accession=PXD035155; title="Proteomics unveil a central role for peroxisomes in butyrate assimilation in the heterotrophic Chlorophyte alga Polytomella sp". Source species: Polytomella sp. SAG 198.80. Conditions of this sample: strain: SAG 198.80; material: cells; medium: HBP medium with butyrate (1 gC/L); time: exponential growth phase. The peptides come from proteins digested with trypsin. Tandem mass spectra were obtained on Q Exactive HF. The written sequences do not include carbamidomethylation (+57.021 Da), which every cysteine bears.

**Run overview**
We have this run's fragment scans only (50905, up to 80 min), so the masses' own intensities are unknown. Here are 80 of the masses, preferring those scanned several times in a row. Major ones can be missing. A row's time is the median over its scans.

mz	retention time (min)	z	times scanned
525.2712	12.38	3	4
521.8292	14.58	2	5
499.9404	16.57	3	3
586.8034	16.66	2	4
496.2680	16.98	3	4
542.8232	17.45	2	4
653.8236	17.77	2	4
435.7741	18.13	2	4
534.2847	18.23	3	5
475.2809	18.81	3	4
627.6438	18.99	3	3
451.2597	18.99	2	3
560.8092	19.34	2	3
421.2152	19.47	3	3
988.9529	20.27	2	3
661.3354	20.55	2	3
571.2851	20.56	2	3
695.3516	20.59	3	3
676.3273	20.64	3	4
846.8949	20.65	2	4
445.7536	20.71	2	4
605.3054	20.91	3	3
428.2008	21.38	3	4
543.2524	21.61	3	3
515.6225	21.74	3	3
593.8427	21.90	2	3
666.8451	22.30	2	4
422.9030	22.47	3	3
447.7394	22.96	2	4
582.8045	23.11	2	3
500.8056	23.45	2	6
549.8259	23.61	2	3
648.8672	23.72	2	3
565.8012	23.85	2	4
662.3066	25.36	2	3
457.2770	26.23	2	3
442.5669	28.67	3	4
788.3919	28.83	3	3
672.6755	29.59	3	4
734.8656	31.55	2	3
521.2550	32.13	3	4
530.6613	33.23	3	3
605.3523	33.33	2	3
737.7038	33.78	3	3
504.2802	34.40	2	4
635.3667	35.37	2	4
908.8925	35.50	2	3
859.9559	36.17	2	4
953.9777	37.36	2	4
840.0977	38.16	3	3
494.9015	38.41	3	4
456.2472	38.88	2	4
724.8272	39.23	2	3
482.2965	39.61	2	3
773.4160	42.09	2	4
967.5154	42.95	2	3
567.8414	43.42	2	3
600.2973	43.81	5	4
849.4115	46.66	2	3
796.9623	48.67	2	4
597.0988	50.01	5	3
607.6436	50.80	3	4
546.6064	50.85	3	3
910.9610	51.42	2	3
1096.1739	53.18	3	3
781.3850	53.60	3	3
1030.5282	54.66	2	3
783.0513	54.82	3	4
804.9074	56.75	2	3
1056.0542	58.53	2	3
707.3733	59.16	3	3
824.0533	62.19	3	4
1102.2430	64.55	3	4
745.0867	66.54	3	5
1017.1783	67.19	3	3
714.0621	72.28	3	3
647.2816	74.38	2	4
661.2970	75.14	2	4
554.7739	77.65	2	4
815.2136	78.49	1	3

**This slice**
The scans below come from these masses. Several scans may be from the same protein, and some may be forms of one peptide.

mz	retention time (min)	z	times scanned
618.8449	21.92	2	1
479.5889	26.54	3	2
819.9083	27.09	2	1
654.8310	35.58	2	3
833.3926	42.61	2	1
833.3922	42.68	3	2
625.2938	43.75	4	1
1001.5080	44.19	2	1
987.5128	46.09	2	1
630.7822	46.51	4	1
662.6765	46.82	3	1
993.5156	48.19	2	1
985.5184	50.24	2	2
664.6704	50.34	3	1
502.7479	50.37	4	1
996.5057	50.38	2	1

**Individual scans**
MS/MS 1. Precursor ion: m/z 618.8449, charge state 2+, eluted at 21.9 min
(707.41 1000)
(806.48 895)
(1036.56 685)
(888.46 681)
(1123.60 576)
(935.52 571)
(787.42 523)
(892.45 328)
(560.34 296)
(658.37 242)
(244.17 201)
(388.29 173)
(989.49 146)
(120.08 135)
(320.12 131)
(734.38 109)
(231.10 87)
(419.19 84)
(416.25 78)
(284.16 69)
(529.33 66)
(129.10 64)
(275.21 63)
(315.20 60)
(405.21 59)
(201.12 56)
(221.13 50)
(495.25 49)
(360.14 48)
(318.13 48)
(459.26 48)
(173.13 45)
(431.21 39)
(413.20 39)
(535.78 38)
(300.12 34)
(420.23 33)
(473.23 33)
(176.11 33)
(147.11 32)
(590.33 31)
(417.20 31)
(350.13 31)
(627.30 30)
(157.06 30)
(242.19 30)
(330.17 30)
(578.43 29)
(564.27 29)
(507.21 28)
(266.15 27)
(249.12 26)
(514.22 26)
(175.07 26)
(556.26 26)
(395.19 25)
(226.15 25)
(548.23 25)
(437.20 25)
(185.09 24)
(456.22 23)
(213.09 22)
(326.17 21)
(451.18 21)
ID: LSTEVFGDLKK [firm]
From: methylmalonate-semialdehyde dehydrogenase (CoA acylating) (PPAR00522_LOCUS416, A0A7S0UIT6, Polytomella parva)
Matched peaks:
(707.41 1000) "y6"
(806.48 895) "y7"
(1036.56 685) "y9"
(888.46 681) "unknown"
(1123.60 576) "y10"
(935.52 571) "y8"
(787.42 523) "unknown"
(892.45 328) "unknown"
(560.34 296) "y5"
(658.37 242) "unknown"
(244.17 201) "unknown"
(388.29 173) "y3"
(989.49 146) "unknown"
(120.08 135) "imm F"
(320.12 131) "int FGD"
(734.38 109) "unknown"
(231.10 87) "int TE"
(419.19 84) "int VFGD"
(416.25 78) "unknown"
(284.16 69) "b3-18"
(529.33 66) "unknown"
(129.10 64) "y1-18"
(275.21 63) "y2"
(315.20 60) "unknown"
(405.21 59) "unknown"
(201.12 56) "b2"
(221.13 50) "unknown"
(495.25 49) "unknown"
(360.14 48) "unknown"
(318.13 48) "int STE"
(459.26 48) "y8-18^2+"
(173.13 45) "a2"
(431.21 39) "b4"
(413.20 39) "b4-18"
(535.78 38) "unknown"
(300.12 34) "int STE-18"
(420.23 33) "unknown"
(473.23 33) "unknown"
(176.11 33) "unknown"
(147.11 32) "y1"
(590.33 31) "unknown"
(417.20 31) "int STEV"
(350.13 31) "unknown"
(627.30 30) "unknown"
(157.06 30) "unknown"
(242.19 30) "int LK"
(330.17 30) "int TEV"
(578.43 29) "unknown"
(564.27 29) "unknown"
(507.21 28) "unknown"
(266.15 27) "unknown"
(249.12 26) "unknown"
(514.22 26) "unknown"
(175.07 26) "unknown"
(556.26 26) "unknown"
(395.19 25) "unknown"
(226.15 25) "unknown"
(548.23 25) "unknown"
(437.20 25) "unknown"
(185.09 24) "unknown"
(456.22 23) "unknown"
(213.09 22) "int TE-18"
(326.17 21) "unknown"
(451.18 21) "unknown"

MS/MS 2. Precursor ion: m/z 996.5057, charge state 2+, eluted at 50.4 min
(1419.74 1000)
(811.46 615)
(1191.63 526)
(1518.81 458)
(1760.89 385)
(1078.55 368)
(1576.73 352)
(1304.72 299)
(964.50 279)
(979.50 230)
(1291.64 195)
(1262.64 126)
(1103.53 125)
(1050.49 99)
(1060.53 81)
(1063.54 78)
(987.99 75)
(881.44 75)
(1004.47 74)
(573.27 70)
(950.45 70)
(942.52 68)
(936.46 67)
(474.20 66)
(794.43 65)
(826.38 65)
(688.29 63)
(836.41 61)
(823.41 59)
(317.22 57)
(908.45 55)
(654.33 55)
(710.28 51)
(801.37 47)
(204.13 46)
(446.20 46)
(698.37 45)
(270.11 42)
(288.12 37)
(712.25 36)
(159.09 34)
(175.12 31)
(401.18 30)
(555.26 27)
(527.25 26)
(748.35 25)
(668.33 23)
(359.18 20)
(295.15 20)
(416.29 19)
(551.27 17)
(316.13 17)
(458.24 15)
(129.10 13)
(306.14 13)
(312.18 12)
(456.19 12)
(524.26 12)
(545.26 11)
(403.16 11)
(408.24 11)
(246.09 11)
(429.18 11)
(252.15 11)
ID: ASEWVDIINPATQEVLGK + a sodium ion in place of a proton (+21.982 Da) (site open) [good]
From: methylmalonate-semialdehyde dehydrogenase (CoA acylating) (PPAR00522_LOCUS416, A0A7S0UIT6, Polytomella parva)
Matched peaks:
(1419.74 1000) "y13"
(811.46 615) "unknown"
(1191.63 526) "y11"
(1518.81 458) "y14"
(1760.89 385) "unknown"
(1078.55 368) "y10"
(1576.73 352) "b14"
(1304.72 299) "y12"
(964.50 279) "y9"
(979.50 230) "unknown"
(1291.64 195) "unknown"
(1262.64 126) "unknown"
(1103.53 125) "unknown"
(1050.49 99) "unknown"
(1060.53 81) "y10-18"
(1063.54 78) "unknown"
(987.99 75) "parent-17^2+"
(881.44 75) "unknown"
(1004.47 74) "unknown"
(573.27 70) "b5"
(950.45 70) "unknown"
(942.52 68) "unknown"
(936.46 67) "unknown"
(474.20 66) "b4"
(794.43 65) "unknown"
(826.38 65) "unknown"
(688.29 63) "b6"
(836.41 61) "unknown"
(823.41 59) "unknown"
(317.22 57) "y3"
(908.45 55) "unknown"
(654.33 55) "unknown"
(710.28 51) "unknown"
(801.37 47) "b7"
(204.13 46) "y2"
(446.20 46) "a4"
(698.37 45) "unknown"
(270.11 42) "b3-18"
(288.12 37) "b3"
(712.25 36) "unknown"
(159.09 34) "imm W"
(175.12 31) "unknown"
(401.18 30) "int WVD"
(555.26 27) "b5-18"
(527.25 26) "unknown"
(748.35 25) "unknown"
(668.33 23) "unknown"
(359.18 20) "unknown"
(295.15 20) "unknown"
(416.29 19) "y4"
(551.27 17) "unknown"
(316.13 17) "int EW"
(458.24 15) "unknown"
(129.10 13) "y1-18"
(306.14 13) "unknown"
(312.18 12) "unknown"
(456.19 12) "b4-18"
(524.26 12) "unknown"
(545.26 11) "unknown"
(403.16 11) "int SEW"
(408.24 11) "unknown"
(246.09 11) "unknown"
(429.18 11) "unknown"
(252.15 11) "unknown"

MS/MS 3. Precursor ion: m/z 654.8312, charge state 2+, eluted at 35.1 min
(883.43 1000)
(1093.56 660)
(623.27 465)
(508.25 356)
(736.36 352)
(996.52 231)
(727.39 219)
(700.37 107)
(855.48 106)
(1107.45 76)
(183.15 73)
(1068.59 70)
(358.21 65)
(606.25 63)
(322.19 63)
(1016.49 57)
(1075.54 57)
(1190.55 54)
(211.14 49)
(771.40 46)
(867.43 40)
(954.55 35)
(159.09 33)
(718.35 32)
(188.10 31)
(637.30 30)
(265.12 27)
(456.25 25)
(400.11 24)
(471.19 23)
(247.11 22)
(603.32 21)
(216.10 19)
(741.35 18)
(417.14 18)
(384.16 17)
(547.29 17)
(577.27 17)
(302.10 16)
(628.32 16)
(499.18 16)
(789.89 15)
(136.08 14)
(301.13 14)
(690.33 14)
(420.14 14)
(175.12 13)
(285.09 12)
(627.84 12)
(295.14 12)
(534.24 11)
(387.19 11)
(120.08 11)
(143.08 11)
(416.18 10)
ID: NTPIFIDGEFR [firm]
From: methylmalonate-semialdehyde dehydrogenase (CoA acylating) (PPAR00522_LOCUS416, A0A7S0UIT6, Polytomella parva)
Matched peaks:
(883.43 1000) "y7"
(1093.56 660) "y9"
(623.27 465) "y5"
(508.25 356) "y4"
(736.36 352) "y6"
(996.52 231) "y8"
(727.39 219) "unknown"
(700.37 107) "unknown"
(855.48 106) "unknown"
(1107.45 76) "unknown"
(183.15 73) "int PI-28"
(1068.59 70) "unknown"
(358.21 65) "int PIF"
(606.25 63) "y5-17"
(322.19 63) "y2"
(1016.49 57) "unknown"
(1075.54 57) "unknown"
(1190.55 54) "unknown"
(211.14 49) "int PI"
(771.40 46) "unknown"
(867.43 40) "unknown"
(954.55 35) "unknown"
(159.09 33) "unknown"
(718.35 32) "y6-18"
(188.10 31) "a2"
(637.30 30) "unknown"
(265.12 27) "unknown"
(456.25 25) "unknown"
(400.11 24) "unknown"
(471.19 23) "unknown"
(247.11 22) "unknown"
(603.32 21) "unknown"
(216.10 19) "b2"
(741.35 18) "unknown"
(417.14 18) "unknown"
(384.16 17) "unknown"
(547.29 17) "y9^2+"
(577.27 17) "unknown"
(302.10 16) "int DGE"
(628.32 16) "unknown"
(499.18 16) "unknown"
(789.89 15) "unknown"
(136.08 14) "unknown"
(301.13 14) "unknown"
(690.33 14) "unknown"
(420.14 14) "unknown"
(175.12 13) "y1"
(285.09 12) "unknown"
(627.84 12) "unknown"
(295.14 12) "b3-18"
(534.24 11) "unknown"
(387.19 11) "unknown"
(120.08 11) "imm F"
(143.08 11) "unknown"
(416.18 10) "unknown"

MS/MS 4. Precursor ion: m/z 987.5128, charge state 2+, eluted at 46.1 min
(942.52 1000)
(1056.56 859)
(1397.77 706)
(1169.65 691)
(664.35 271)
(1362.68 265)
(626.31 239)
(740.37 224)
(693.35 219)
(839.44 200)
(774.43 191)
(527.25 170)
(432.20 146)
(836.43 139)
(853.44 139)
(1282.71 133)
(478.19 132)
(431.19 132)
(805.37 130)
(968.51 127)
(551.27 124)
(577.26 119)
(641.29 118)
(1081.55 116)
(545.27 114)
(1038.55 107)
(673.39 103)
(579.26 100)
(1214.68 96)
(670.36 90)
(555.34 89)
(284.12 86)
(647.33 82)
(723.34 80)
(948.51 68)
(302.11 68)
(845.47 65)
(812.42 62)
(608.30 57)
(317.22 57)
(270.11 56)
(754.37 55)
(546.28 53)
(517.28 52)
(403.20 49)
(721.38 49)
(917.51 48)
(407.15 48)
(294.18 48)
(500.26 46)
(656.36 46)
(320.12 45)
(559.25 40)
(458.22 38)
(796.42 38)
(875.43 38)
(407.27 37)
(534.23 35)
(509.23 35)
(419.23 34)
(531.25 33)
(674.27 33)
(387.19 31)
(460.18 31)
ID: ASEW[+3.9949]VDIINPATQEVLGK [good]
From: methylmalonate-semialdehyde dehydrogenase (CoA acylating) (PPAR00522_LOCUS416, A0A7S0UIT6, Polytomella parva)
Matched peaks:
(942.52 1000) "y9"
(1056.56 859) "y10"
(1397.77 706) "y13"
(1169.65 691) "y11"
(664.35 271) "unknown"
(1362.68 265) "unknown"
(626.31 239) "int PATQEV"
(740.37 224) "unknown"
(693.35 219) "unknown"
(839.44 200) "unknown"
(774.43 191) "y7"
(527.25 170) "int PATQE"
(432.20 146) "unknown"
(836.43 139) "unknown"
(853.44 139) "unknown"
(1282.71 133) "y12"
(478.19 132) "b4"
(431.19 132) "unknown"
(805.37 130) "b7"
(968.51 127) "unknown"
(551.27 124) "unknown"
(577.26 119) "b5"
(641.29 118) "unknown"
(1081.55 116) "unknown"
(545.27 114) "unknown"
(1038.55 107) "y10-18"
(673.39 103) "y6"
(579.26 100) "unknown"
(1214.68 96) "unknown"
(670.36 90) "unknown"
(555.34 89) "unknown"
(284.12 86) "unknown"
(647.33 82) "unknown"
(723.34 80) "unknown"
(948.51 68) "unknown"
(302.11 68) "int EW[+3.9949]-18"
(845.47 65) "y8"
(812.42 62) "unknown"
(608.30 57) "unknown"
(317.22 57) "y3"
(270.11 56) "b3-18"
(754.37 55) "unknown"
(546.28 53) "unknown"
(517.28 52) "unknown"
(403.20 49) "unknown"
(721.38 49) "unknown"
(917.51 48) "unknown"
(407.15 48) "int SEW[+3.9949]"
(294.18 48) "unknown"
(500.26 46) "unknown"
(656.36 46) "y6-17"
(320.12 45) "int EW[+3.9949]"
(559.25 40) "b5-18"
(458.22 38) "int TQEV"
(796.42 38) "unknown"
(875.43 38) "unknown"
(407.27 37) "unknown"
(534.23 35) "unknown"
(509.23 35) "unknown"
(419.23 34) "unknown"
(531.25 33) "unknown"
(674.27 33) "b6-18"
(387.19 31) "unknown"
(460.18 31) "b4-18"

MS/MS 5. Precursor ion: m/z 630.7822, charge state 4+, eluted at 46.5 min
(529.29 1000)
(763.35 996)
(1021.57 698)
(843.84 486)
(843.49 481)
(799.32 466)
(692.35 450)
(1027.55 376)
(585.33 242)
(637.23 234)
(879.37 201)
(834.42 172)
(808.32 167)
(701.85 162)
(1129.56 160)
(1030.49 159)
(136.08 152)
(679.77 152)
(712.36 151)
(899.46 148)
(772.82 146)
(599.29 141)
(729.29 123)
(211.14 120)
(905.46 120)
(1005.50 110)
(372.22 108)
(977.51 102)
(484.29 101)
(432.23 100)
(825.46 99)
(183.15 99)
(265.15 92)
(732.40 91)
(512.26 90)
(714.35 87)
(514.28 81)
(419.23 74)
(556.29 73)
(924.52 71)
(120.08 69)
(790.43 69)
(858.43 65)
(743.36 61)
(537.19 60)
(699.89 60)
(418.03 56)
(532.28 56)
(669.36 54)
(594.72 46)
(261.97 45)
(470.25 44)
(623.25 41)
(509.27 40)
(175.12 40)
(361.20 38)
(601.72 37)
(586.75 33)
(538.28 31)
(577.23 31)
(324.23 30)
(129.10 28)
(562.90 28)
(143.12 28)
ID: APHSPDSEVDEAIASAAAAYPAWR and a calcium ion in place of two protons (+37.947 Da), position not fixed by the fragments [good]
From: methylmalonate-semialdehyde dehydrogenase (CoA acylating) (PPAR00522_LOCUS416, A0A7S0UIT6, Polytomella parva)
Matched peaks:
(529.29 1000) "y4"
(763.35 996) "unknown"
(1021.57 698) "unknown"
(843.84 486) "b17^2+"
(843.49 481) "unknown"
(799.32 466) "b16-18^2+"
(692.35 450) "y5"
(1027.55 376) "unknown"
(585.33 242) "unknown"
(637.23 234) "b12^2+"
(879.37 201) "b18^2+"
(834.42 172) "y7"
(808.32 167) "b16^2+"
(701.85 162) "unknown"
(1129.56 160) "unknown"
(1030.49 159) "unknown"
(136.08 152) "imm Y"
(679.77 152) "unknown"
(712.36 151) "unknown"
(899.46 148) "unknown"
(772.82 146) "b15^2+"
(599.29 141) "unknown"
(729.29 123) "b14^2+"
(211.14 120) "unknown"
(905.46 120) "y8"
(1005.50 110) "unknown"
(372.22 108) "unknown"
(977.51 102) "unknown"
(484.29 101) "unknown"
(432.23 100) "y3"
(825.46 99) "unknown"
(183.15 99) "unknown"
(265.15 92) "y4^2+"
(732.40 91) "unknown"
(512.26 90) "y4-17"
(714.35 87) "unknown"
(514.28 81) "unknown"
(419.23 74) "unknown"
(556.29 73) "unknown"
(924.52 71) "unknown"
(120.08 69) "unknown"
(790.43 69) "unknown"
(858.43 65) "unknown"
(743.36 61) "unknown"
(537.19 60) "b10^2+"
(699.89 60) "unknown"
(418.03 56) "unknown"
(532.28 56) "y10^2+"
(669.36 54) "unknown"
(594.72 46) "unknown"
(261.97 45) "unknown"
(470.25 44) "unknown"
(623.25 41) "unknown"
(509.27 40) "unknown"
(175.12 40) "y1"
(361.20 38) "y2"
(601.72 37) "b11^2+"
(586.75 33) "unknown"
(538.28 31) "unknown"
(577.23 31) "unknown"
(324.23 30) "unknown"
(129.10 28) "unknown"
(562.90 28) "unknown"
(143.12 28) "unknown"

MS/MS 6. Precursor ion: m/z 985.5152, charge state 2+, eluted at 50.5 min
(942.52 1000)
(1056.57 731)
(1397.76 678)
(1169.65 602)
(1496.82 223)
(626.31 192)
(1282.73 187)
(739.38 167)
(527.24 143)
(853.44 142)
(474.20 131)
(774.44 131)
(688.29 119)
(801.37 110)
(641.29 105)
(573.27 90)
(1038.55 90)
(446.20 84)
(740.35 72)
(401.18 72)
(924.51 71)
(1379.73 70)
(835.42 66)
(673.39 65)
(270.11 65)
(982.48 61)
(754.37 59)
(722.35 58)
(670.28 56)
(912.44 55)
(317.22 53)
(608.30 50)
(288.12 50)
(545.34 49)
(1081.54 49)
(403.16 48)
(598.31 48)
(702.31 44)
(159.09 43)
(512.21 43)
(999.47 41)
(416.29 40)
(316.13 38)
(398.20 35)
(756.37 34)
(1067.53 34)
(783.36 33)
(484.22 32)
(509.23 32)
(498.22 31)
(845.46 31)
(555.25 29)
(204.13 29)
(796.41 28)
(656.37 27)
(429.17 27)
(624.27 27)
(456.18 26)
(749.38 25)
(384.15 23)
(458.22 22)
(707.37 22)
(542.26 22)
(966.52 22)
Compared with scan 4, this peptide measures about 4.00 Da lighter. The peaks in common include scan 4's y6, y7, y8, y9, y10, y11, y12 and y13. Moved by the same mass: that scan's b4 to 474.20, b5 to 573.27, b7 to 801.37.
ID: ASEWVDIINPATQEVLGK [firm]
From: methylmalonate-semialdehyde dehydrogenase (CoA acylating) (PPAR00522_LOCUS416, A0A7S0UIT6, Polytomella parva)
Matched peaks:
(942.52 1000) "y9"
(1056.57 731) "y10"
(1397.76 678) "y13"
(1169.65 602) "y11"
(1496.82 223) "y14"
(626.31 192) "int PATQEV"
(1282.73 187) "y12"
(739.38 167) "unknown"
(527.24 143) "int PATQE"
(853.44 142) "unknown"
(474.20 131) "b4"
(774.44 131) "y7"
(688.29 119) "b6"
(801.37 110) "b7"
(641.29 105) "unknown"
(573.27 90) "b5"
(1038.55 90) "y10-18"
(446.20 84) "a4"
(740.35 72) "unknown"
(401.18 72) "int WVD"
(924.51 71) "y9-18"
(1379.73 70) "unknown"
(835.42 66) "unknown"
(673.39 65) "y6"
(270.11 65) "b3-18"
(982.48 61) "unknown"
(754.37 59) "unknown"
(722.35 58) "unknown"
(670.28 56) "b6-18"
(912.44 55) "unknown"
(317.22 53) "y3"
(608.30 50) "unknown"
(288.12 50) "b3"
(545.34 49) "unknown"
(1081.54 49) "unknown"
(403.16 48) "int SEW"
(598.31 48) "unknown"
(702.31 44) "unknown"
(159.09 43) "imm W"
(512.21 43) "unknown"
(999.47 41) "unknown"
(416.29 40) "y4"
(316.13 38) "int EW"
(398.20 35) "int PATQ"
(756.37 34) "unknown"
(1067.53 34) "unknown"
(783.36 33) "b7-18"
(484.22 32) "unknown"
(509.23 32) "unknown"
(498.22 31) "unknown"
(845.46 31) "y8"
(555.25 29) "b5-18"
(204.13 29) "y2"
(796.41 28) "unknown"
(656.37 27) "y6-17"
(429.17 27) "unknown"
(624.27 27) "unknown"
(456.18 26) "b4-18"
(749.38 25) "unknown"
(384.15 23) "unknown"
(458.22 22) "int TQEV"
(707.37 22) "unknown"
(542.26 22) "unknown"
(966.52 22) "unknown"

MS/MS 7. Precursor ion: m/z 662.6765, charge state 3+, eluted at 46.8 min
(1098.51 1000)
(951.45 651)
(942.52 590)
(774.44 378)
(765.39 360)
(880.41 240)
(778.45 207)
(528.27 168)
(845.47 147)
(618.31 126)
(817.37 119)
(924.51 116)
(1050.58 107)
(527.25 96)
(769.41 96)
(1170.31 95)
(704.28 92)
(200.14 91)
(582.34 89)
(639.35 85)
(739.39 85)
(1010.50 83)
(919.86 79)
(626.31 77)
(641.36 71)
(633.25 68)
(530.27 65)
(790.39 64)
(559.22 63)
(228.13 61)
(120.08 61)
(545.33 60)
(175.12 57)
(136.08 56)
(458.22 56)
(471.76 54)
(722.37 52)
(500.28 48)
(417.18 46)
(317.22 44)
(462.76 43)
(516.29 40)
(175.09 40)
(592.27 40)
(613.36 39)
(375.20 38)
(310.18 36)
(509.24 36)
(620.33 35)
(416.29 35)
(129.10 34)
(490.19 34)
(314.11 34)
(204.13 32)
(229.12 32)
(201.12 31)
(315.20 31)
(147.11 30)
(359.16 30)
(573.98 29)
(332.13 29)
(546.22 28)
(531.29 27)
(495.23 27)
Relative to scan 6, the neutral mass is about 15.99 Da heavier. Recurring here: scan 6's y2, y3, y4, y7, y8 and y9. Shifted by that mass: scan 6's b4 to 490.19, b6 to 704.28, b7 to 817.37.
ID: ASEW[+15.9949]VDIINPATQEVLGK [fair]
From: methylmalonate-semialdehyde dehydrogenase (CoA acylating) (PPAR00522_LOCUS416, A0A7S0UIT6, Polytomella parva), if the peptide is right
Matched peaks:
(1098.51 1000) "unknown"
(951.45 651) "unknown"
(942.52 590) "y9"
(774.44 378) "y7"
(765.39 360) "unknown"
(880.41 240) "unknown"
(778.45 207) "unknown"
(528.27 168) "unknown"
(845.47 147) "y8"
(618.31 126) "unknown"
(817.37 119) "b7"
(924.51 116) "y9-18"
(1050.58 107) "unknown"
(527.25 96) "int PATQE"
(769.41 96) "unknown"
(1170.31 95) "unknown"
(704.28 92) "b6"
(200.14 91) "unknown"
(582.34 89) "unknown"
(639.35 85) "unknown"
(739.39 85) "unknown"
(1010.50 83) "unknown"
(919.86 79) "unknown"
(626.31 77) "int PATQEV"
(641.36 71) "unknown"
(633.25 68) "unknown"
(530.27 65) "unknown"
(790.39 64) "unknown"
(559.22 63) "unknown"
(228.13 61) "unknown"
(120.08 61) "unknown"
(545.33 60) "y5"
(175.12 57) "unknown"
(136.08 56) "unknown"
(458.22 56) "int TQEV"
(471.76 54) "y9^2+"
(722.37 52) "unknown"
(500.28 48) "unknown"
(417.18 46) "int W[+15.9949]VD"
(317.22 44) "y3"
(462.76 43) "y9-18^2+"
(516.29 40) "unknown"
(175.09 40) "unknown"
(592.27 40) "unknown"
(613.36 39) "unknown"
(375.20 38) "unknown"
(310.18 36) "unknown"
(509.24 36) "unknown"
(620.33 35) "unknown"
(416.29 35) "y4"
(129.10 34) "y1-18"
(490.19 34) "b4"
(314.11 34) "unknown"
(204.13 32) "y2"
(229.12 32) "unknown"
(201.12 31) "unknown"
(315.20 31) "unknown"
(147.11 30) "y1"
(359.16 30) "int TQE"
(573.98 29) "unknown"
(332.13 29) "unknown"
(546.22 28) "int EW[+15.9949]VD"
(531.29 27) "unknown"
(495.23 27) "unknown"

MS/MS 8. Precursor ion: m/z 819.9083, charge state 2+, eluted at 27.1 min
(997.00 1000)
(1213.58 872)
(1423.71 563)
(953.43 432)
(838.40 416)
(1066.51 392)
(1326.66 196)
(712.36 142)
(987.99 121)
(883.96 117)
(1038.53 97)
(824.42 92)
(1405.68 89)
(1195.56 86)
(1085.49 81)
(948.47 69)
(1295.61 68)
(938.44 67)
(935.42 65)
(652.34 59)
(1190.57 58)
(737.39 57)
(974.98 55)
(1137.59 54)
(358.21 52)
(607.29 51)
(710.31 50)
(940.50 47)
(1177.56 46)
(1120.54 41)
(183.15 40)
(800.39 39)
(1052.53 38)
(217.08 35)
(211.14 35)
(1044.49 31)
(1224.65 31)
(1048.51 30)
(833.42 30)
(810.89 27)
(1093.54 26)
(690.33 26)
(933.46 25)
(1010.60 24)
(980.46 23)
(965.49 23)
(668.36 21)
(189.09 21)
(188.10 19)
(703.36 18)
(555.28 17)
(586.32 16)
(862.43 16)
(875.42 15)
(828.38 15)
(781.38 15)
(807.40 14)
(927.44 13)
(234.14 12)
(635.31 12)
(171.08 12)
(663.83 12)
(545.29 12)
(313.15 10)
Against scan 3, the neutral mass is about 330.15 Da heavier. Shifted by that mass: that scan's y2 to 652.34 (y5 here), y4 to 838.40 (y7 here), y5 to 953.43 (y8 here), y6 to 1066.51 (y9 here), y7 to 1213.58 (y10 here).
ID: NTPIFIDGEFRDSK [firm]
From: methylmalonate-semialdehyde dehydrogenase (CoA acylating) (PPAR00522_LOCUS416, A0A7S0UIT6, Polytomella parva)
Matched peaks:
(997.00 1000) "unknown"
(1213.58 872) "y10"
(1423.71 563) "y12"
(953.43 432) "y8"
(838.40 416) "y7"
(1066.51 392) "y9"
(1326.66 196) "y11"
(712.36 142) "y12^2+"
(987.99 121) "unknown"
(883.96 117) "unknown"
(1038.53 97) "unknown"
(824.42 92) "unknown"
(1405.68 89) "b12"
(1195.56 86) "y10-18"
(1085.49 81) "unknown"
(948.47 69) "unknown"
(1295.61 68) "unknown"
(938.44 67) "unknown"
(935.42 65) "y8-18"
(652.34 59) "y5"
(1190.57 58) "unknown"
(737.39 57) "unknown"
(974.98 55) "unknown"
(1137.59 54) "unknown"
(358.21 52) "int PIF"
(607.29 51) "y10^2+"
(710.31 50) "unknown"
(940.50 47) "unknown"
(1177.56 46) "unknown"
(1120.54 41) "unknown"
(183.15 40) "int PI-28"
(800.39 39) "unknown"
(1052.53 38) "unknown"
(217.08 35) "unknown"
(211.14 35) "int PI"
(1044.49 31) "unknown"
(1224.65 31) "unknown"
(1048.51 30) "y9-18"
(833.42 30) "unknown"
(810.89 27) "parent-18^2+"
(1093.54 26) "unknown"
(690.33 26) "unknown"
(933.46 25) "unknown"
(1010.60 24) "unknown"
(980.46 23) "unknown"
(965.49 23) "unknown"
(668.36 21) "unknown"
(189.09 21) "unknown"
(188.10 19) "a2"
(703.36 18) "y12-18^2+"
(555.28 17) "unknown"
(586.32 16) "int PIFID"
(862.43 16) "unknown"
(875.42 15) "unknown"
(828.38 15) "unknown"
(781.38 15) "y6"
(807.40 14) "unknown"
(927.44 13) "unknown"
(234.14 12) "y2"
(635.31 12) "y5-17"
(171.08 12) "unknown"
(663.83 12) "y11^2+"
(545.29 12) "unknown"
(313.15 10) "b3"

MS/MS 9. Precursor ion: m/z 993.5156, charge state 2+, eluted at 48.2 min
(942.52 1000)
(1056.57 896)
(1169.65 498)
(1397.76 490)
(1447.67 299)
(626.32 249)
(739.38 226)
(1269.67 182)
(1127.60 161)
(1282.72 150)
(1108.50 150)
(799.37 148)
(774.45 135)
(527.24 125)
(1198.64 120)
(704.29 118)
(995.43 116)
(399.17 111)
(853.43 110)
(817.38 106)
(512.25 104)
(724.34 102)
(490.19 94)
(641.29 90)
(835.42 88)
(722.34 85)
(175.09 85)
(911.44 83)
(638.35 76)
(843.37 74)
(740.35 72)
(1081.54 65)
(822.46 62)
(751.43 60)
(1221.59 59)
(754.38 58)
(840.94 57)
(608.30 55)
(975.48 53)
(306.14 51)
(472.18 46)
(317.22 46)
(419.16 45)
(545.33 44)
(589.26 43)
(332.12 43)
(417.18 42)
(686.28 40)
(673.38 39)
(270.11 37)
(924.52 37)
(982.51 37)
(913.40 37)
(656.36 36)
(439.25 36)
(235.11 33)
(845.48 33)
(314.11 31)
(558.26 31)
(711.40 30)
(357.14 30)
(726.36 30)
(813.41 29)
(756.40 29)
Against scan 6, the neutral mass is about 16.00 Da heavier. Shared peaks include that scan's y6, y7, y8, y9, y10, y11, y12 and y13. Moved by the same mass: scan 6's b4 to 490.19, b5 to 589.26, b6 to 704.29, b7 to 817.38.
ID: ASEW[+15.9949]VDIINPATQEVLGK [fair]
From: methylmalonate-semialdehyde dehydrogenase (CoA acylating) (PPAR00522_LOCUS416, A0A7S0UIT6, Polytomella parva), if the peptide is right
Matched peaks:
(942.52 1000) "y9"
(1056.57 896) "y10"
(1169.65 498) "y11"
(1397.76 490) "y13"
(1447.67 299) "unknown"
(626.32 249) "int PATQEV"
(739.38 226) "unknown"
(1269.67 182) "unknown"
(1127.60 161) "unknown"
(1282.72 150) "y12"
(1108.50 150) "unknown"
(799.37 148) "b7-18"
(774.45 135) "y7"
(527.24 125) "unknown"
(1198.64 120) "unknown"
(704.29 118) "b6"
(995.43 116) "unknown"
(399.17 111) "unknown"
(853.43 110) "unknown"
(817.38 106) "b7"
(512.25 104) "unknown"
(724.34 102) "unknown"
(490.19 94) "b4"
(641.29 90) "unknown"
(835.42 88) "unknown"
(722.34 85) "unknown"
(175.09 85) "unknown"
(911.44 83) "unknown"
(638.35 76) "unknown"
(843.37 74) "unknown"
(740.35 72) "unknown"
(1081.54 65) "unknown"
(822.46 62) "unknown"
(751.43 60) "unknown"
(1221.59 59) "unknown"
(754.38 58) "unknown"
(840.94 57) "y15-18^2+"
(608.30 55) "unknown"
(975.48 53) "unknown"
(306.14 51) "unknown"
(472.18 46) "b4-18"
(317.22 46) "y3"
(419.16 45) "int SEW[+15.9949]"
(545.33 44) "y5"
(589.26 43) "b5"
(332.12 43) "int EW[+15.9949]"
(417.18 42) "int W[+15.9949]VD"
(686.28 40) "b6-18"
(673.38 39) "y6"
(270.11 37) "b3-18"
(924.52 37) "y9-18"
(982.51 37) "unknown"
(913.40 37) "unknown"
(656.36 36) "y6-17"
(439.25 36) "unknown"
(235.11 33) "unknown"
(845.48 33) "y8"
(314.11 31) "int EW[+15.9949]-18"
(558.26 31) "unknown"
(711.40 30) "unknown"
(357.14 30) "unknown"
(726.36 30) "unknown"
(813.41 29) "unknown"
(756.40 29) "unknown"

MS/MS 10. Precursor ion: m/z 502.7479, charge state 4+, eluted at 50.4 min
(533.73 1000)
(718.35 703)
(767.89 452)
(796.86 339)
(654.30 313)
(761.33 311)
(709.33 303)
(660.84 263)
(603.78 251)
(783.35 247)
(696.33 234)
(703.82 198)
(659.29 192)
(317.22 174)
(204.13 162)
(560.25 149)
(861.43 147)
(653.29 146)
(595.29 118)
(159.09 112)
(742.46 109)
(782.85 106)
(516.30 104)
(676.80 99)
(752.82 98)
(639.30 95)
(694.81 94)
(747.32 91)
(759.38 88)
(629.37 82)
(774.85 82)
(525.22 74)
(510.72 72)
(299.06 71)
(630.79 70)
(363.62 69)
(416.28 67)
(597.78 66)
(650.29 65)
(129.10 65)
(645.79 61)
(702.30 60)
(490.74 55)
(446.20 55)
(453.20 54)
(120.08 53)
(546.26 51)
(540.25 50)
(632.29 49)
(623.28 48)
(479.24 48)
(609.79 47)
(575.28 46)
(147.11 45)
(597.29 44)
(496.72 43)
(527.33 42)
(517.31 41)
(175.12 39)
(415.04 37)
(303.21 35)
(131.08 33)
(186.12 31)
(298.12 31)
ID: ASEWVDIINPATQEVLGK, carrying a calcium ion in place of two protons (+37.947 Da) at an undetermined site [tentative]
From: methylmalonate-semialdehyde dehydrogenase (CoA acylating) (PPAR00522_LOCUS416, A0A7S0UIT6, Polytomella parva), if the peptide is right
Matched peaks:
(533.73 1000) "unknown"
(718.35 703) "y13^2+"
(767.89 452) "y14^2+"
(796.86 339) "unknown"
(654.30 313) "unknown"
(761.33 311) "unknown"
(709.33 303) "unknown"
(660.84 263) "y12^2+"
(603.78 251) "unknown"
(783.35 247) "b7-18"
(696.33 234) "unknown"
(703.82 198) "unknown"
(659.29 192) "unknown"
(317.22 174) "y3"
(204.13 162) "y2"
(560.25 149) "unknown"
(861.43 147) "unknown"
(653.29 146) "unknown"
(595.29 118) "y11-18^2+"
(159.09 112) "imm W"
(742.46 109) "unknown"
(782.85 106) "unknown"
(516.30 104) "unknown"
(676.80 99) "unknown"
(752.82 98) "unknown"
(639.30 95) "unknown"
(694.81 94) "unknown"
(747.32 91) "unknown"
(759.38 88) "y14-17^2+"
(629.37 82) "unknown"
(774.85 82) "unknown"
(525.22 74) "unknown"
(510.72 72) "unknown"
(299.06 71) "unknown"
(630.79 70) "unknown"
(363.62 69) "unknown"
(416.28 67) "y4"
(597.78 66) "unknown"
(650.29 65) "unknown"
(129.10 65) "y1-18"
(645.79 61) "unknown"
(702.30 60) "unknown"
(490.74 55) "y9^2+"
(446.20 55) "unknown"
(453.20 54) "unknown"
(120.08 53) "unknown"
(546.26 51) "unknown"
(540.25 50) "unknown"
(632.29 49) "unknown"
(623.28 48) "unknown"
(479.24 48) "unknown"
(609.79 47) "unknown"
(575.28 46) "unknown"
(147.11 45) "y1"
(597.29 44) "unknown"
(496.72 43) "unknown"
(527.33 42) "unknown"
(517.31 41) "unknown"
(175.12 39) "unknown"
(415.04 37) "unknown"
(303.21 35) "unknown"
(131.08 33) "a2"
(186.12 31) "y2-18"
(298.12 31) "unknown"

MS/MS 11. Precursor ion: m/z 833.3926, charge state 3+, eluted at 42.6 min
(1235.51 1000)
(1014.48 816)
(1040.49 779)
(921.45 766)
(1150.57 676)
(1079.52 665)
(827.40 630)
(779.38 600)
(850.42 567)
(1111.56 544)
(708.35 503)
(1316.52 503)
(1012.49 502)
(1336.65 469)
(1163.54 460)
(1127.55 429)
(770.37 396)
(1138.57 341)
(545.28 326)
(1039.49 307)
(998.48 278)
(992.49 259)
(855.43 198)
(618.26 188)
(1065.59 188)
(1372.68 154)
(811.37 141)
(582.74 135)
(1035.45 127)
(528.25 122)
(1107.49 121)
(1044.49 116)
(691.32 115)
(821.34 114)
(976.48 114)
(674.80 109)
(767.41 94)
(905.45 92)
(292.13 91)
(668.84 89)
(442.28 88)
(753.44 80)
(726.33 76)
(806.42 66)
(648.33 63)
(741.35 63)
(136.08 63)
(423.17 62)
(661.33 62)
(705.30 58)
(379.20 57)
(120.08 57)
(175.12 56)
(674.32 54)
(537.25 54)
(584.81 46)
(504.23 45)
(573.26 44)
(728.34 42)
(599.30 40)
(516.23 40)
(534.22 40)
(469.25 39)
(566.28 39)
ID: APHSPDSEVDEAIASAAAAYPAW[+15.9949]R [fair] / APHSPDSEVDEAIASAAAAYP[+15.9949]AWR [speculative]
The fragments leave the site open.
From: methylmalonate-semialdehyde dehydrogenase (CoA acylating) (PPAR00522_LOCUS416, A0A7S0UIT6, Polytomella parva), if the peptide is right
Matched peaks, assuming the first:
(1235.51 1000) "b12"
(1014.48 816) "unknown"
(1040.49 779) "unknown"
(921.45 766) "y8"
(1150.57 676) "y11"
(1079.52 665) "y10"
(827.40 630) "parent-18^3+"
(779.38 600) "y6"
(850.42 567) "y7"
(1111.56 544) "unknown"
(708.35 503) "y5"
(1316.52 503) "unknown"
(1012.49 502) "unknown"
(1336.65 469) "unknown"
(1163.54 460) "unknown"
(1127.55 429) "unknown"
(770.37 396) "unknown"
(1138.57 341) "unknown"
(545.28 326) "y4"
(1039.49 307) "unknown"
(998.48 278) "unknown"
(992.49 259) "y9"
(855.43 198) "unknown"
(618.26 188) "b12^2+"
(1065.59 188) "unknown"
(1372.68 154) "unknown"
(811.37 141) "unknown"
(582.74 135) "b11^2+"
(1035.45 127) "b10"
(528.25 122) "y4-17"
(1107.49 121) "unknown"
(1044.49 116) "y20-18^2+"
(691.32 115) "y5-17"
(821.34 114) "b8"
(976.48 114) "unknown"
(674.80 109) "b13^2+"
(767.41 94) "unknown"
(905.45 92) "unknown"
(292.13 91) "unknown"
(668.84 89) "unknown"
(442.28 88) "unknown"
(753.44 80) "unknown"
(726.33 76) "unknown"
(806.42 66) "unknown"
(648.33 63) "unknown"
(741.35 63) "unknown"
(136.08 63) "imm Y"
(423.17 62) "unknown"
(661.33 62) "unknown"
(705.30 58) "unknown"
(379.20 57) "unknown"
(120.08 57) "unknown"
(175.12 56) "y1"
(674.32 54) "unknown"
(537.25 54) "unknown"
(584.81 46) "unknown"
(504.23 45) "unknown"
(573.26 44) "unknown"
(728.34 42) "unknown"
(599.30 40) "unknown"
(516.23 40) "unknown"
(534.22 40) "unknown"
(469.25 39) "unknown"
(566.28 39) "unknown"

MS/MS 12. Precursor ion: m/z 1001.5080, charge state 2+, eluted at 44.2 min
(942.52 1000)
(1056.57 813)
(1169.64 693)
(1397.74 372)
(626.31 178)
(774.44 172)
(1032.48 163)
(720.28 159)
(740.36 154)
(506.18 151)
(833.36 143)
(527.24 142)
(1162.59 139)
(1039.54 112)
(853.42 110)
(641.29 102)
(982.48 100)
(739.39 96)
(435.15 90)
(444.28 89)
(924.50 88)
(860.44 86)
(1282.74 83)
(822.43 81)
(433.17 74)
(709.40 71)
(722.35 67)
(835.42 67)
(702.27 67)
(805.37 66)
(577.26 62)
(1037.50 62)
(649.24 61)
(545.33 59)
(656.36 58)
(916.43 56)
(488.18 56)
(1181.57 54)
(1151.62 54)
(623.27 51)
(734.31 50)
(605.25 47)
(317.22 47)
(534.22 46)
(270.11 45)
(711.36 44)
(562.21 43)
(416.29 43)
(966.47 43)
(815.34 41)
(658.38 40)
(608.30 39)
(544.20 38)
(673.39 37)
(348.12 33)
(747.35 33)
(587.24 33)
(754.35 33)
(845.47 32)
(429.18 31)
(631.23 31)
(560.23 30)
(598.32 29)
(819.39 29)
Relative to scan 6, this peptide measures about 31.99 Da heavier. Recurring here: scan 6's y6, y7, y8, y9, y10, y11, y12 and y13. Shifted by that mass: scan 6's b4 to 506.18, b5 to 605.25, b6 to 720.28, b7 to 833.36.
ID: ASEW[+31.9898]VDIINPATQEVLGK [good]
From: methylmalonate-semialdehyde dehydrogenase (CoA acylating) (PPAR00522_LOCUS416, A0A7S0UIT6, Polytomella parva)
Matched peaks:
(942.52 1000) "y9"
(1056.57 813) "y10"
(1169.64 693) "y11"
(1397.74 372) "y13"
(626.31 178) "int PATQEV"
(774.44 172) "y7"
(1032.48 163) "unknown"
(720.28 159) "b6"
(740.36 154) "unknown"
(506.18 151) "b4"
(833.36 143) "b7"
(527.24 142) "int PATQE"
(1162.59 139) "unknown"
(1039.54 112) "y10-17"
(853.42 110) "unknown"
(641.29 102) "unknown"
(982.48 100) "unknown"
(739.39 96) "unknown"
(435.15 90) "int SEW[+31.9898]"
(444.28 89) "unknown"
(924.50 88) "y9-18"
(860.44 86) "unknown"
(1282.74 83) "y12"
(822.43 81) "unknown"
(433.17 74) "int W[+31.9898]VD"
(709.40 71) "unknown"
(722.35 67) "unknown"
(835.42 67) "unknown"
(702.27 67) "b6-18"
(805.37 66) "a7"
(577.26 62) "a5"
(1037.50 62) "unknown"
(649.24 61) "unknown"
(545.33 59) "y5"
(656.36 58) "y6-17"
(916.43 56) "unknown"
(488.18 56) "b4-18"
(1181.57 54) "unknown"
(1151.62 54) "y11-18"
(623.27 51) "unknown"
(734.31 50) "unknown"
(605.25 47) "b5"
(317.22 47) "y3"
(534.22 46) "int SEW[+31.9898]V"
(270.11 45) "b3-18"
(711.36 44) "unknown"
(562.21 43) "int EW[+31.9898]VD"
(416.29 43) "y4"
(966.47 43) "unknown"
(815.34 41) "b7-18"
(658.38 40) "unknown"
(608.30 39) "unknown"
(544.20 38) "unknown"
(673.39 37) "y6"
(348.12 33) "int EW[+31.9898]"
(747.35 33) "unknown"
(587.24 33) "b5-18"
(754.35 33) "unknown"
(845.47 32) "y8"
(429.18 31) "unknown"
(631.23 31) "unknown"
(560.23 30) "unknown"
(598.32 29) "unknown"
(819.39 29) "unknown"

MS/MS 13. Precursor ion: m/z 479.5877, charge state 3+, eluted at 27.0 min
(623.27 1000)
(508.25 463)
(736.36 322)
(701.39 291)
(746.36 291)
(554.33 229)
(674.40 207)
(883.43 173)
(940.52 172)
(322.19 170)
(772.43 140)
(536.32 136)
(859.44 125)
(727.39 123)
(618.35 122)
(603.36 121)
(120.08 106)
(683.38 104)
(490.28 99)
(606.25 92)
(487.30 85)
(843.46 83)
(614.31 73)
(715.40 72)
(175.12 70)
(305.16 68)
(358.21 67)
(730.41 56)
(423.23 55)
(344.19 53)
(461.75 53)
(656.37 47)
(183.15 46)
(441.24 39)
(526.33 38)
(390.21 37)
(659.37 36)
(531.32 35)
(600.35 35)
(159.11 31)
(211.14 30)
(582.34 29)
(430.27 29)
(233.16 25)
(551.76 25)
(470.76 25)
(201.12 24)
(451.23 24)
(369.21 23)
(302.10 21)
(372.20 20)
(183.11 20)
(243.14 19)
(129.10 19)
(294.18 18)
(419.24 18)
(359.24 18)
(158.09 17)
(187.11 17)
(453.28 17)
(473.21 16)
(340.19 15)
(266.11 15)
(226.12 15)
Compared with scan 3, this peptide measures about 128.09 Da heavier. Shared peaks include that scan's y1, y2, y4, y5, y6 and y7. Moved by the same mass: that scan's b2 to 344.19 (b3 here).
ID: KNTPIFIDGEFR [firm]
From: methylmalonate-semialdehyde dehydrogenase (CoA acylating) (PPAR00522_LOCUS416, A0A7S0UIT6, Polytomella parva)
Matched peaks:
(623.27 1000) "y5"
(508.25 463) "y4"
(736.36 322) "y6"
(701.39 291) "b6"
(746.36 291) "unknown"
(554.33 229) "b5"
(674.40 207) "unknown"
(883.43 173) "y7"
(940.52 172) "unknown"
(322.19 170) "y2"
(772.43 140) "unknown"
(536.32 136) "b5-18"
(859.44 125) "unknown"
(727.39 123) "unknown"
(618.35 122) "unknown"
(603.36 121) "unknown"
(120.08 106) "imm F"
(683.38 104) "b6-18"
(490.28 99) "unknown"
(606.25 92) "y5-17"
(487.30 85) "unknown"
(843.46 83) "unknown"
(614.31 73) "unknown"
(715.40 72) "unknown"
(175.12 70) "y1"
(305.16 68) "y2-17"
(358.21 67) "int PIF"
(730.41 56) "unknown"
(423.23 55) "b4-18"
(344.19 53) "b3"
(461.75 53) "unknown"
(656.37 47) "unknown"
(183.15 46) "int PI-28"
(441.24 39) "unknown"
(526.33 38) "a5"
(390.21 37) "unknown"
(659.37 36) "unknown"
(531.32 35) "unknown"
(600.35 35) "unknown"
(159.11 31) "unknown"
(211.14 30) "int PI"
(582.34 29) "unknown"
(430.27 29) "unknown"
(233.16 25) "unknown"
(551.76 25) "unknown"
(470.76 25) "unknown"
(201.12 24) "unknown"
(451.23 24) "y3"
(369.21 23) "unknown"
(302.10 21) "int DGE"
(372.20 20) "unknown"
(183.11 20) "unknown"
(243.14 19) "b2"
(129.10 19) "unknown"
(294.18 18) "unknown"
(419.24 18) "unknown"
(359.24 18) "unknown"
(158.09 17) "y1-17"
(187.11 17) "unknown"
(453.28 17) "unknown"
(473.21 16) "unknown"
(340.19 15) "unknown"
(266.11 15) "unknown"
(226.12 15) "y3^2+"

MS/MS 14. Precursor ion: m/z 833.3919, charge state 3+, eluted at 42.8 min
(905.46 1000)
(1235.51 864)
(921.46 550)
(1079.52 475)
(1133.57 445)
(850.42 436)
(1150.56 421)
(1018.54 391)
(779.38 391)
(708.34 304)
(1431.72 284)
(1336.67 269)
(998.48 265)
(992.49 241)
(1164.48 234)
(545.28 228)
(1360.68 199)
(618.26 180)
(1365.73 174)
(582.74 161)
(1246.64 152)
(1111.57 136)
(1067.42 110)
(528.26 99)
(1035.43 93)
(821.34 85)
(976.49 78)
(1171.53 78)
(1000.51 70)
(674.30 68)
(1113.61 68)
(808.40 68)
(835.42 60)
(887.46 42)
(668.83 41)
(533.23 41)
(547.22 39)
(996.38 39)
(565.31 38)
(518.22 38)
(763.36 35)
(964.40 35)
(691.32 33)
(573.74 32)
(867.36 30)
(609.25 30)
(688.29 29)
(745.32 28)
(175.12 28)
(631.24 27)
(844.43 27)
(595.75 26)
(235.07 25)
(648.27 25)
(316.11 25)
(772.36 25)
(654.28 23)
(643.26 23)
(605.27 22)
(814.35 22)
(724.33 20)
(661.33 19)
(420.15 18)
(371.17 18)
ID: APHSPDSEVDEAIASAAAAYPAW[+15.9949]R [fair] / APHSPDSEVDEAIASAAAAYP[+15.9949]AWR [speculative]
The fragments leave the site open.
From: methylmalonate-semialdehyde dehydrogenase (CoA acylating) (PPAR00522_LOCUS416, A0A7S0UIT6, Polytomella parva), if the peptide is right
Matched peaks, assuming the first:
(905.46 1000) "unknown"
(1235.51 864) "b12"
(921.46 550) "y8"
(1079.52 475) "y10"
(1133.57 445) "unknown"
(850.42 436) "y7"
(1150.56 421) "y11"
(1018.54 391) "unknown"
(779.38 391) "y6"
(708.34 304) "y5"
(1431.72 284) "unknown"
(1336.67 269) "unknown"
(998.48 265) "unknown"
(992.49 241) "y9"
(1164.48 234) "b11"
(545.28 228) "y4"
(1360.68 199) "unknown"
(618.26 180) "b12^2+"
(1365.73 174) "unknown"
(582.74 161) "b11^2+"
(1246.64 152) "unknown"
(1111.57 136) "unknown"
(1067.42 110) "unknown"
(528.26 99) "y4-17"
(1035.43 93) "b10"
(821.34 85) "b8"
(976.49 78) "unknown"
(1171.53 78) "unknown"
(1000.51 70) "unknown"
(674.30 68) "unknown"
(1113.61 68) "unknown"
(808.40 68) "unknown"
(835.42 60) "unknown"
(887.46 42) "unknown"
(668.83 41) "unknown"
(533.23 41) "unknown"
(547.22 39) "unknown"
(996.38 39) "unknown"
(565.31 38) "unknown"
(518.22 38) "b10^2+"
(763.36 35) "unknown"
(964.40 35) "unknown"
(691.32 33) "y5-17"
(573.74 32) "b11-18^2+"
(867.36 30) "unknown"
(609.25 30) "b12-18^2+"
(688.29 29) "unknown"
(745.32 28) "unknown"
(175.12 28) "y1"
(631.24 27) "unknown"
(844.43 27) "unknown"
(595.75 26) "unknown"
(235.07 25) "unknown"
(648.27 25) "unknown"
(316.11 25) "int DEA"
(772.36 25) "unknown"
(654.28 23) "unknown"
(643.26 23) "unknown"
(605.27 22) "b6"
(814.35 22) "unknown"
(724.33 20) "unknown"
(661.33 19) "unknown"
(420.15 18) "unknown"
(371.17 18) "unknown"

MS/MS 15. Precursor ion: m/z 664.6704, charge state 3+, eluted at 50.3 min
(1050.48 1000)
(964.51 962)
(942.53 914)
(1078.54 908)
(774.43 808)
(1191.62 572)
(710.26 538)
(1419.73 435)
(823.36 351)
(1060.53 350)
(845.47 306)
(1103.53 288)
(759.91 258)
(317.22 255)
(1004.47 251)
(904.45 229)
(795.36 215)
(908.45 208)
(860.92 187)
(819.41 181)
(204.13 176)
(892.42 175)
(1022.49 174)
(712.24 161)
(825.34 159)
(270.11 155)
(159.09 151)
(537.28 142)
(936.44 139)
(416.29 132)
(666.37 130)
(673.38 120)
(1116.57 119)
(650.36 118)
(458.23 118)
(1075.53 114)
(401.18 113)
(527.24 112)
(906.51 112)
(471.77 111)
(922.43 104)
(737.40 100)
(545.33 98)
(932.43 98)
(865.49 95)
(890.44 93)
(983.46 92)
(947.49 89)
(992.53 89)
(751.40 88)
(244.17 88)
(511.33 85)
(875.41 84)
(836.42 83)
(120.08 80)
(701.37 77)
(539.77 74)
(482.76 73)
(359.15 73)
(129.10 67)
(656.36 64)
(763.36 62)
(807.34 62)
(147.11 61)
The same neutral mass as scan 2, in a different charge state and at about the same time. A modification may sit on another residue here, which would move the fragments between the two sites. Recurring here: that scan's y2, y3, y4 and y13.
ID: ASEWVDIINPATQEVLGK, carrying a sodium ion in place of a proton (+21.982 Da) at an undetermined site [good]
From: methylmalonate-semialdehyde dehydrogenase (CoA acylating) (PPAR00522_LOCUS416, A0A7S0UIT6, Polytomella parva)
Matched peaks:
(1050.48 1000) "b9"
(964.51 962) "unknown"
(942.53 914) "y9"
(1078.54 908) "unknown"
(774.43 808) "y7"
(1191.62 572) "unknown"
(710.26 538) "b6"
(1419.73 435) "y13"
(823.36 351) "b7"
(1060.53 350) "unknown"
(845.47 306) "y8"
(1103.53 288) "unknown"
(759.91 258) "y14^2+"
(317.22 255) "y3"
(1004.47 251) "unknown"
(904.45 229) "unknown"
(795.36 215) "a7"
(908.45 208) "y16-18^2+"
(860.92 187) "unknown"
(819.41 181) "unknown"
(204.13 176) "y2"
(892.42 175) "unknown"
(1022.49 174) "a9"
(712.24 161) "unknown"
(825.34 159) "unknown"
(270.11 155) "b3-18"
(159.09 151) "imm W"
(537.28 142) "unknown"
(936.44 139) "b8"
(416.29 132) "y4"
(666.37 130) "unknown"
(673.38 120) "y6"
(1116.57 119) "unknown"
(650.36 118) "unknown"
(458.23 118) "int TQEV"
(1075.53 114) "unknown"
(401.18 113) "unknown"
(527.24 112) "unknown"
(906.51 112) "unknown"
(471.77 111) "y9^2+"
(922.43 104) "unknown"
(737.40 100) "unknown"
(545.33 98) "y5"
(932.43 98) "unknown"
(865.49 95) "unknown"
(890.44 93) "unknown"
(983.46 92) "unknown"
(947.49 89) "unknown"
(992.53 89) "unknown"
(751.40 88) "y14-17^2+"
(244.17 88) "unknown"
(511.33 85) "unknown"
(875.41 84) "unknown"
(836.42 83) "unknown"
(120.08 80) "unknown"
(701.37 77) "y13-18^2+"
(539.77 74) "unknown"
(482.76 73) "unknown"
(359.15 73) "int TQE"
(129.10 67) "y1-18"
(656.36 64) "y6-17"
(763.36 62) "unknown"
(807.34 62) "unknown"
(147.11 61) "y1"

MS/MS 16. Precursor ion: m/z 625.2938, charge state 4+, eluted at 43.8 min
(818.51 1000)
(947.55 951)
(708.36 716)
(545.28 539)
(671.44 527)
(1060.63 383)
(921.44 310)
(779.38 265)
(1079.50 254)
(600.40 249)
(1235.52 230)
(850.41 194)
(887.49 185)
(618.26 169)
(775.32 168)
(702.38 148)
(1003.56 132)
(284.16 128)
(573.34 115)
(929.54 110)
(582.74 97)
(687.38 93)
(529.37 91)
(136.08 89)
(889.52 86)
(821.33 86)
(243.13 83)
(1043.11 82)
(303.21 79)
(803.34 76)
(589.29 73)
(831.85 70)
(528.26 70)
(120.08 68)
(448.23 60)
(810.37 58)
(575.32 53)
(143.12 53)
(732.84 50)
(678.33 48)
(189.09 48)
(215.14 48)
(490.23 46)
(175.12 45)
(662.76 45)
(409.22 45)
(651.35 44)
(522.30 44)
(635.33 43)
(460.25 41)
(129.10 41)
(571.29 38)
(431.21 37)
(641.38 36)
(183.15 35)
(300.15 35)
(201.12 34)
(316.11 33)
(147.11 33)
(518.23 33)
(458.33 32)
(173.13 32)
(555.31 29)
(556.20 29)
ID: APHSPDSEVDEAIASAAAAYPAW[+15.9949]R [tentative]
From: methylmalonate-semialdehyde dehydrogenase (CoA acylating) (PPAR00522_LOCUS416, A0A7S0UIT6, Polytomella parva), if the peptide is right
Matched peaks:
(818.51 1000) "unknown"
(947.55 951) "unknown"
(708.36 716) "y5"
(545.28 539) "y4"
(671.44 527) "unknown"
(1060.63 383) "unknown"
(921.44 310) "y8"
(779.38 265) "y6"
(1079.50 254) "y10"
(600.40 249) "unknown"
(1235.52 230) "b12"
(850.41 194) "y7"
(887.49 185) "unknown"
(618.26 169) "b12^2+"
(775.32 168) "unknown"
(702.38 148) "unknown"
(1003.56 132) "unknown"
(284.16 128) "unknown"
(573.34 115) "unknown"
(929.54 110) "unknown"
(582.74 97) "b11^2+"
(687.38 93) "unknown"
(529.37 91) "unknown"
(136.08 89) "imm Y"
(889.52 86) "unknown"
(821.33 86) "b8"
(243.13 83) "unknown"
(1043.11 82) "unknown"
(303.21 79) "unknown"
(803.34 76) "b8-18"
(589.29 73) "unknown"
(831.85 70) "unknown"
(528.26 70) "y4-17"
(120.08 68) "unknown"
(448.23 60) "y3"
(810.37 58) "unknown"
(575.32 53) "unknown"
(143.12 53) "unknown"
(732.84 50) "unknown"
(678.33 48) "unknown"
(189.09 48) "unknown"
(215.14 48) "unknown"
(490.23 46) "unknown"
(175.12 45) "y1"
(662.76 45) "unknown"
(409.22 45) "unknown"
(651.35 44) "unknown"
(522.30 44) "unknown"
(635.33 43) "unknown"
(460.25 41) "unknown"
(129.10 41) "unknown"
(571.29 38) "unknown"
(431.21 37) "unknown"
(641.38 36) "unknown"
(183.15 35) "unknown"
(300.15 35) "unknown"
(201.12 34) "unknown"
(316.11 33) "int DEA"
(147.11 33) "unknown"
(518.23 33) "b10^2+"
(458.33 32) "unknown"
(173.13 32) "unknown"
(555.31 29) "unknown"
(556.20 29) "unknown"

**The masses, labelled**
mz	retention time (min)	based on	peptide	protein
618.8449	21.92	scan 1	LSTEVFGDLKK	methylmalonate-semialdehyde dehydrogenase (CoA acylating) (A0A7S0UIT6)
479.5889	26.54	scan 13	KNTPIFIDGEFR	methylmalonate-semialdehyde dehydrogenase (CoA acylating) (A0A7S0UIT6)
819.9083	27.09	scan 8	NTPIFIDGEFRDSK	methylmalonate-semialdehyde dehydrogenase (CoA acylating) (A0A7S0UIT6)
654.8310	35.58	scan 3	NTPIFIDGEFR	methylmalonate-semialdehyde dehydrogenase (CoA acylating) (A0A7S0UIT6)
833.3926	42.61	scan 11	APHSPDSEVDEAIASAAAAYPAW[+15.9949]R (uncertain)	methylmalonate-semialdehyde dehydrogenase (CoA acylating) (A0A7S0UIT6), if the peptide is right
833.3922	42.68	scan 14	APHSPDSEVDEAIASAAAAYPAW[+15.9949]R (uncertain)	methylmalonate-semialdehyde dehydrogenase (CoA acylating) (A0A7S0UIT6), if the peptide is right
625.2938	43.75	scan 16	APHSPDSEVDEAIASAAAAYPAW[+15.9949]R (only a guess)	methylmalonate-semialdehyde dehydrogenase (CoA acylating) (A0A7S0UIT6), if the peptide is right
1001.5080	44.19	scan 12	ASEW[+31.9898]VDIINPATQEVLGK	methylmalonate-semialdehyde dehydrogenase (CoA acylating) (A0A7S0UIT6)
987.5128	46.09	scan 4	ASEW[+3.9949]VDIINPATQEVLGK	methylmalonate-semialdehyde dehydrogenase (CoA acylating) (A0A7S0UIT6)
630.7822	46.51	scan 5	APHSPDSEVDEAIASAAAAYPAWR + a calcium ion in place of two protons (+37.947 Da) (site open)	methylmalonate-semialdehyde dehydrogenase (CoA acylating) (A0A7S0UIT6)
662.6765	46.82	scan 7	ASEW[+15.9949]VDIINPATQEVLGK (uncertain)	methylmalonate-semialdehyde dehydrogenase (CoA acylating) (A0A7S0UIT6), if the peptide is right
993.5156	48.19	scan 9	ASEW[+15.9949]VDIINPATQEVLGK (uncertain)	methylmalonate-semialdehyde dehydrogenase (CoA acylating) (A0A7S0UIT6), if the peptide is right
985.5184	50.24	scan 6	ASEWVDIINPATQEVLGK	methylmalonate-semialdehyde dehydrogenase (CoA acylating) (A0A7S0UIT6)
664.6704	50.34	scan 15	ASEWVDIINPATQEVLGK and a sodium ion in place of a proton (+21.982 Da), position not fixed by the fragments	methylmalonate-semialdehyde dehydrogenase (CoA acylating) (A0A7S0UIT6)
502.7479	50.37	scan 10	ASEWVDIINPATQEVLGK plus a calcium ion in place of two protons (+37.947 Da), site not determined (only a guess)	methylmalonate-semialdehyde dehydrogenase (CoA acylating) (A0A7S0UIT6), if the peptide is right
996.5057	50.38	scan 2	ASEWVDIINPATQEVLGK and a sodium ion in place of a proton (+21.982 Da), position not fixed by the fragments	methylmalonate-semialdehyde dehydrogenase (CoA acylating) (A0A7S0UIT6)

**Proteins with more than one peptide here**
- Scans 1, 2, 3, 4, 5, 6, 8, 12, 13 and 15: 6 peptides of methylmalonate-semialdehyde dehydrogenase (CoA acylating) (PPAR00522_LOCUS416, A0A7S0UIT6, Polytomella parva). These scans cover residues 28-38 and 40-96 of its 574 residues. Scans 7, 9, 10, 11, 14 and 16 may belong here too.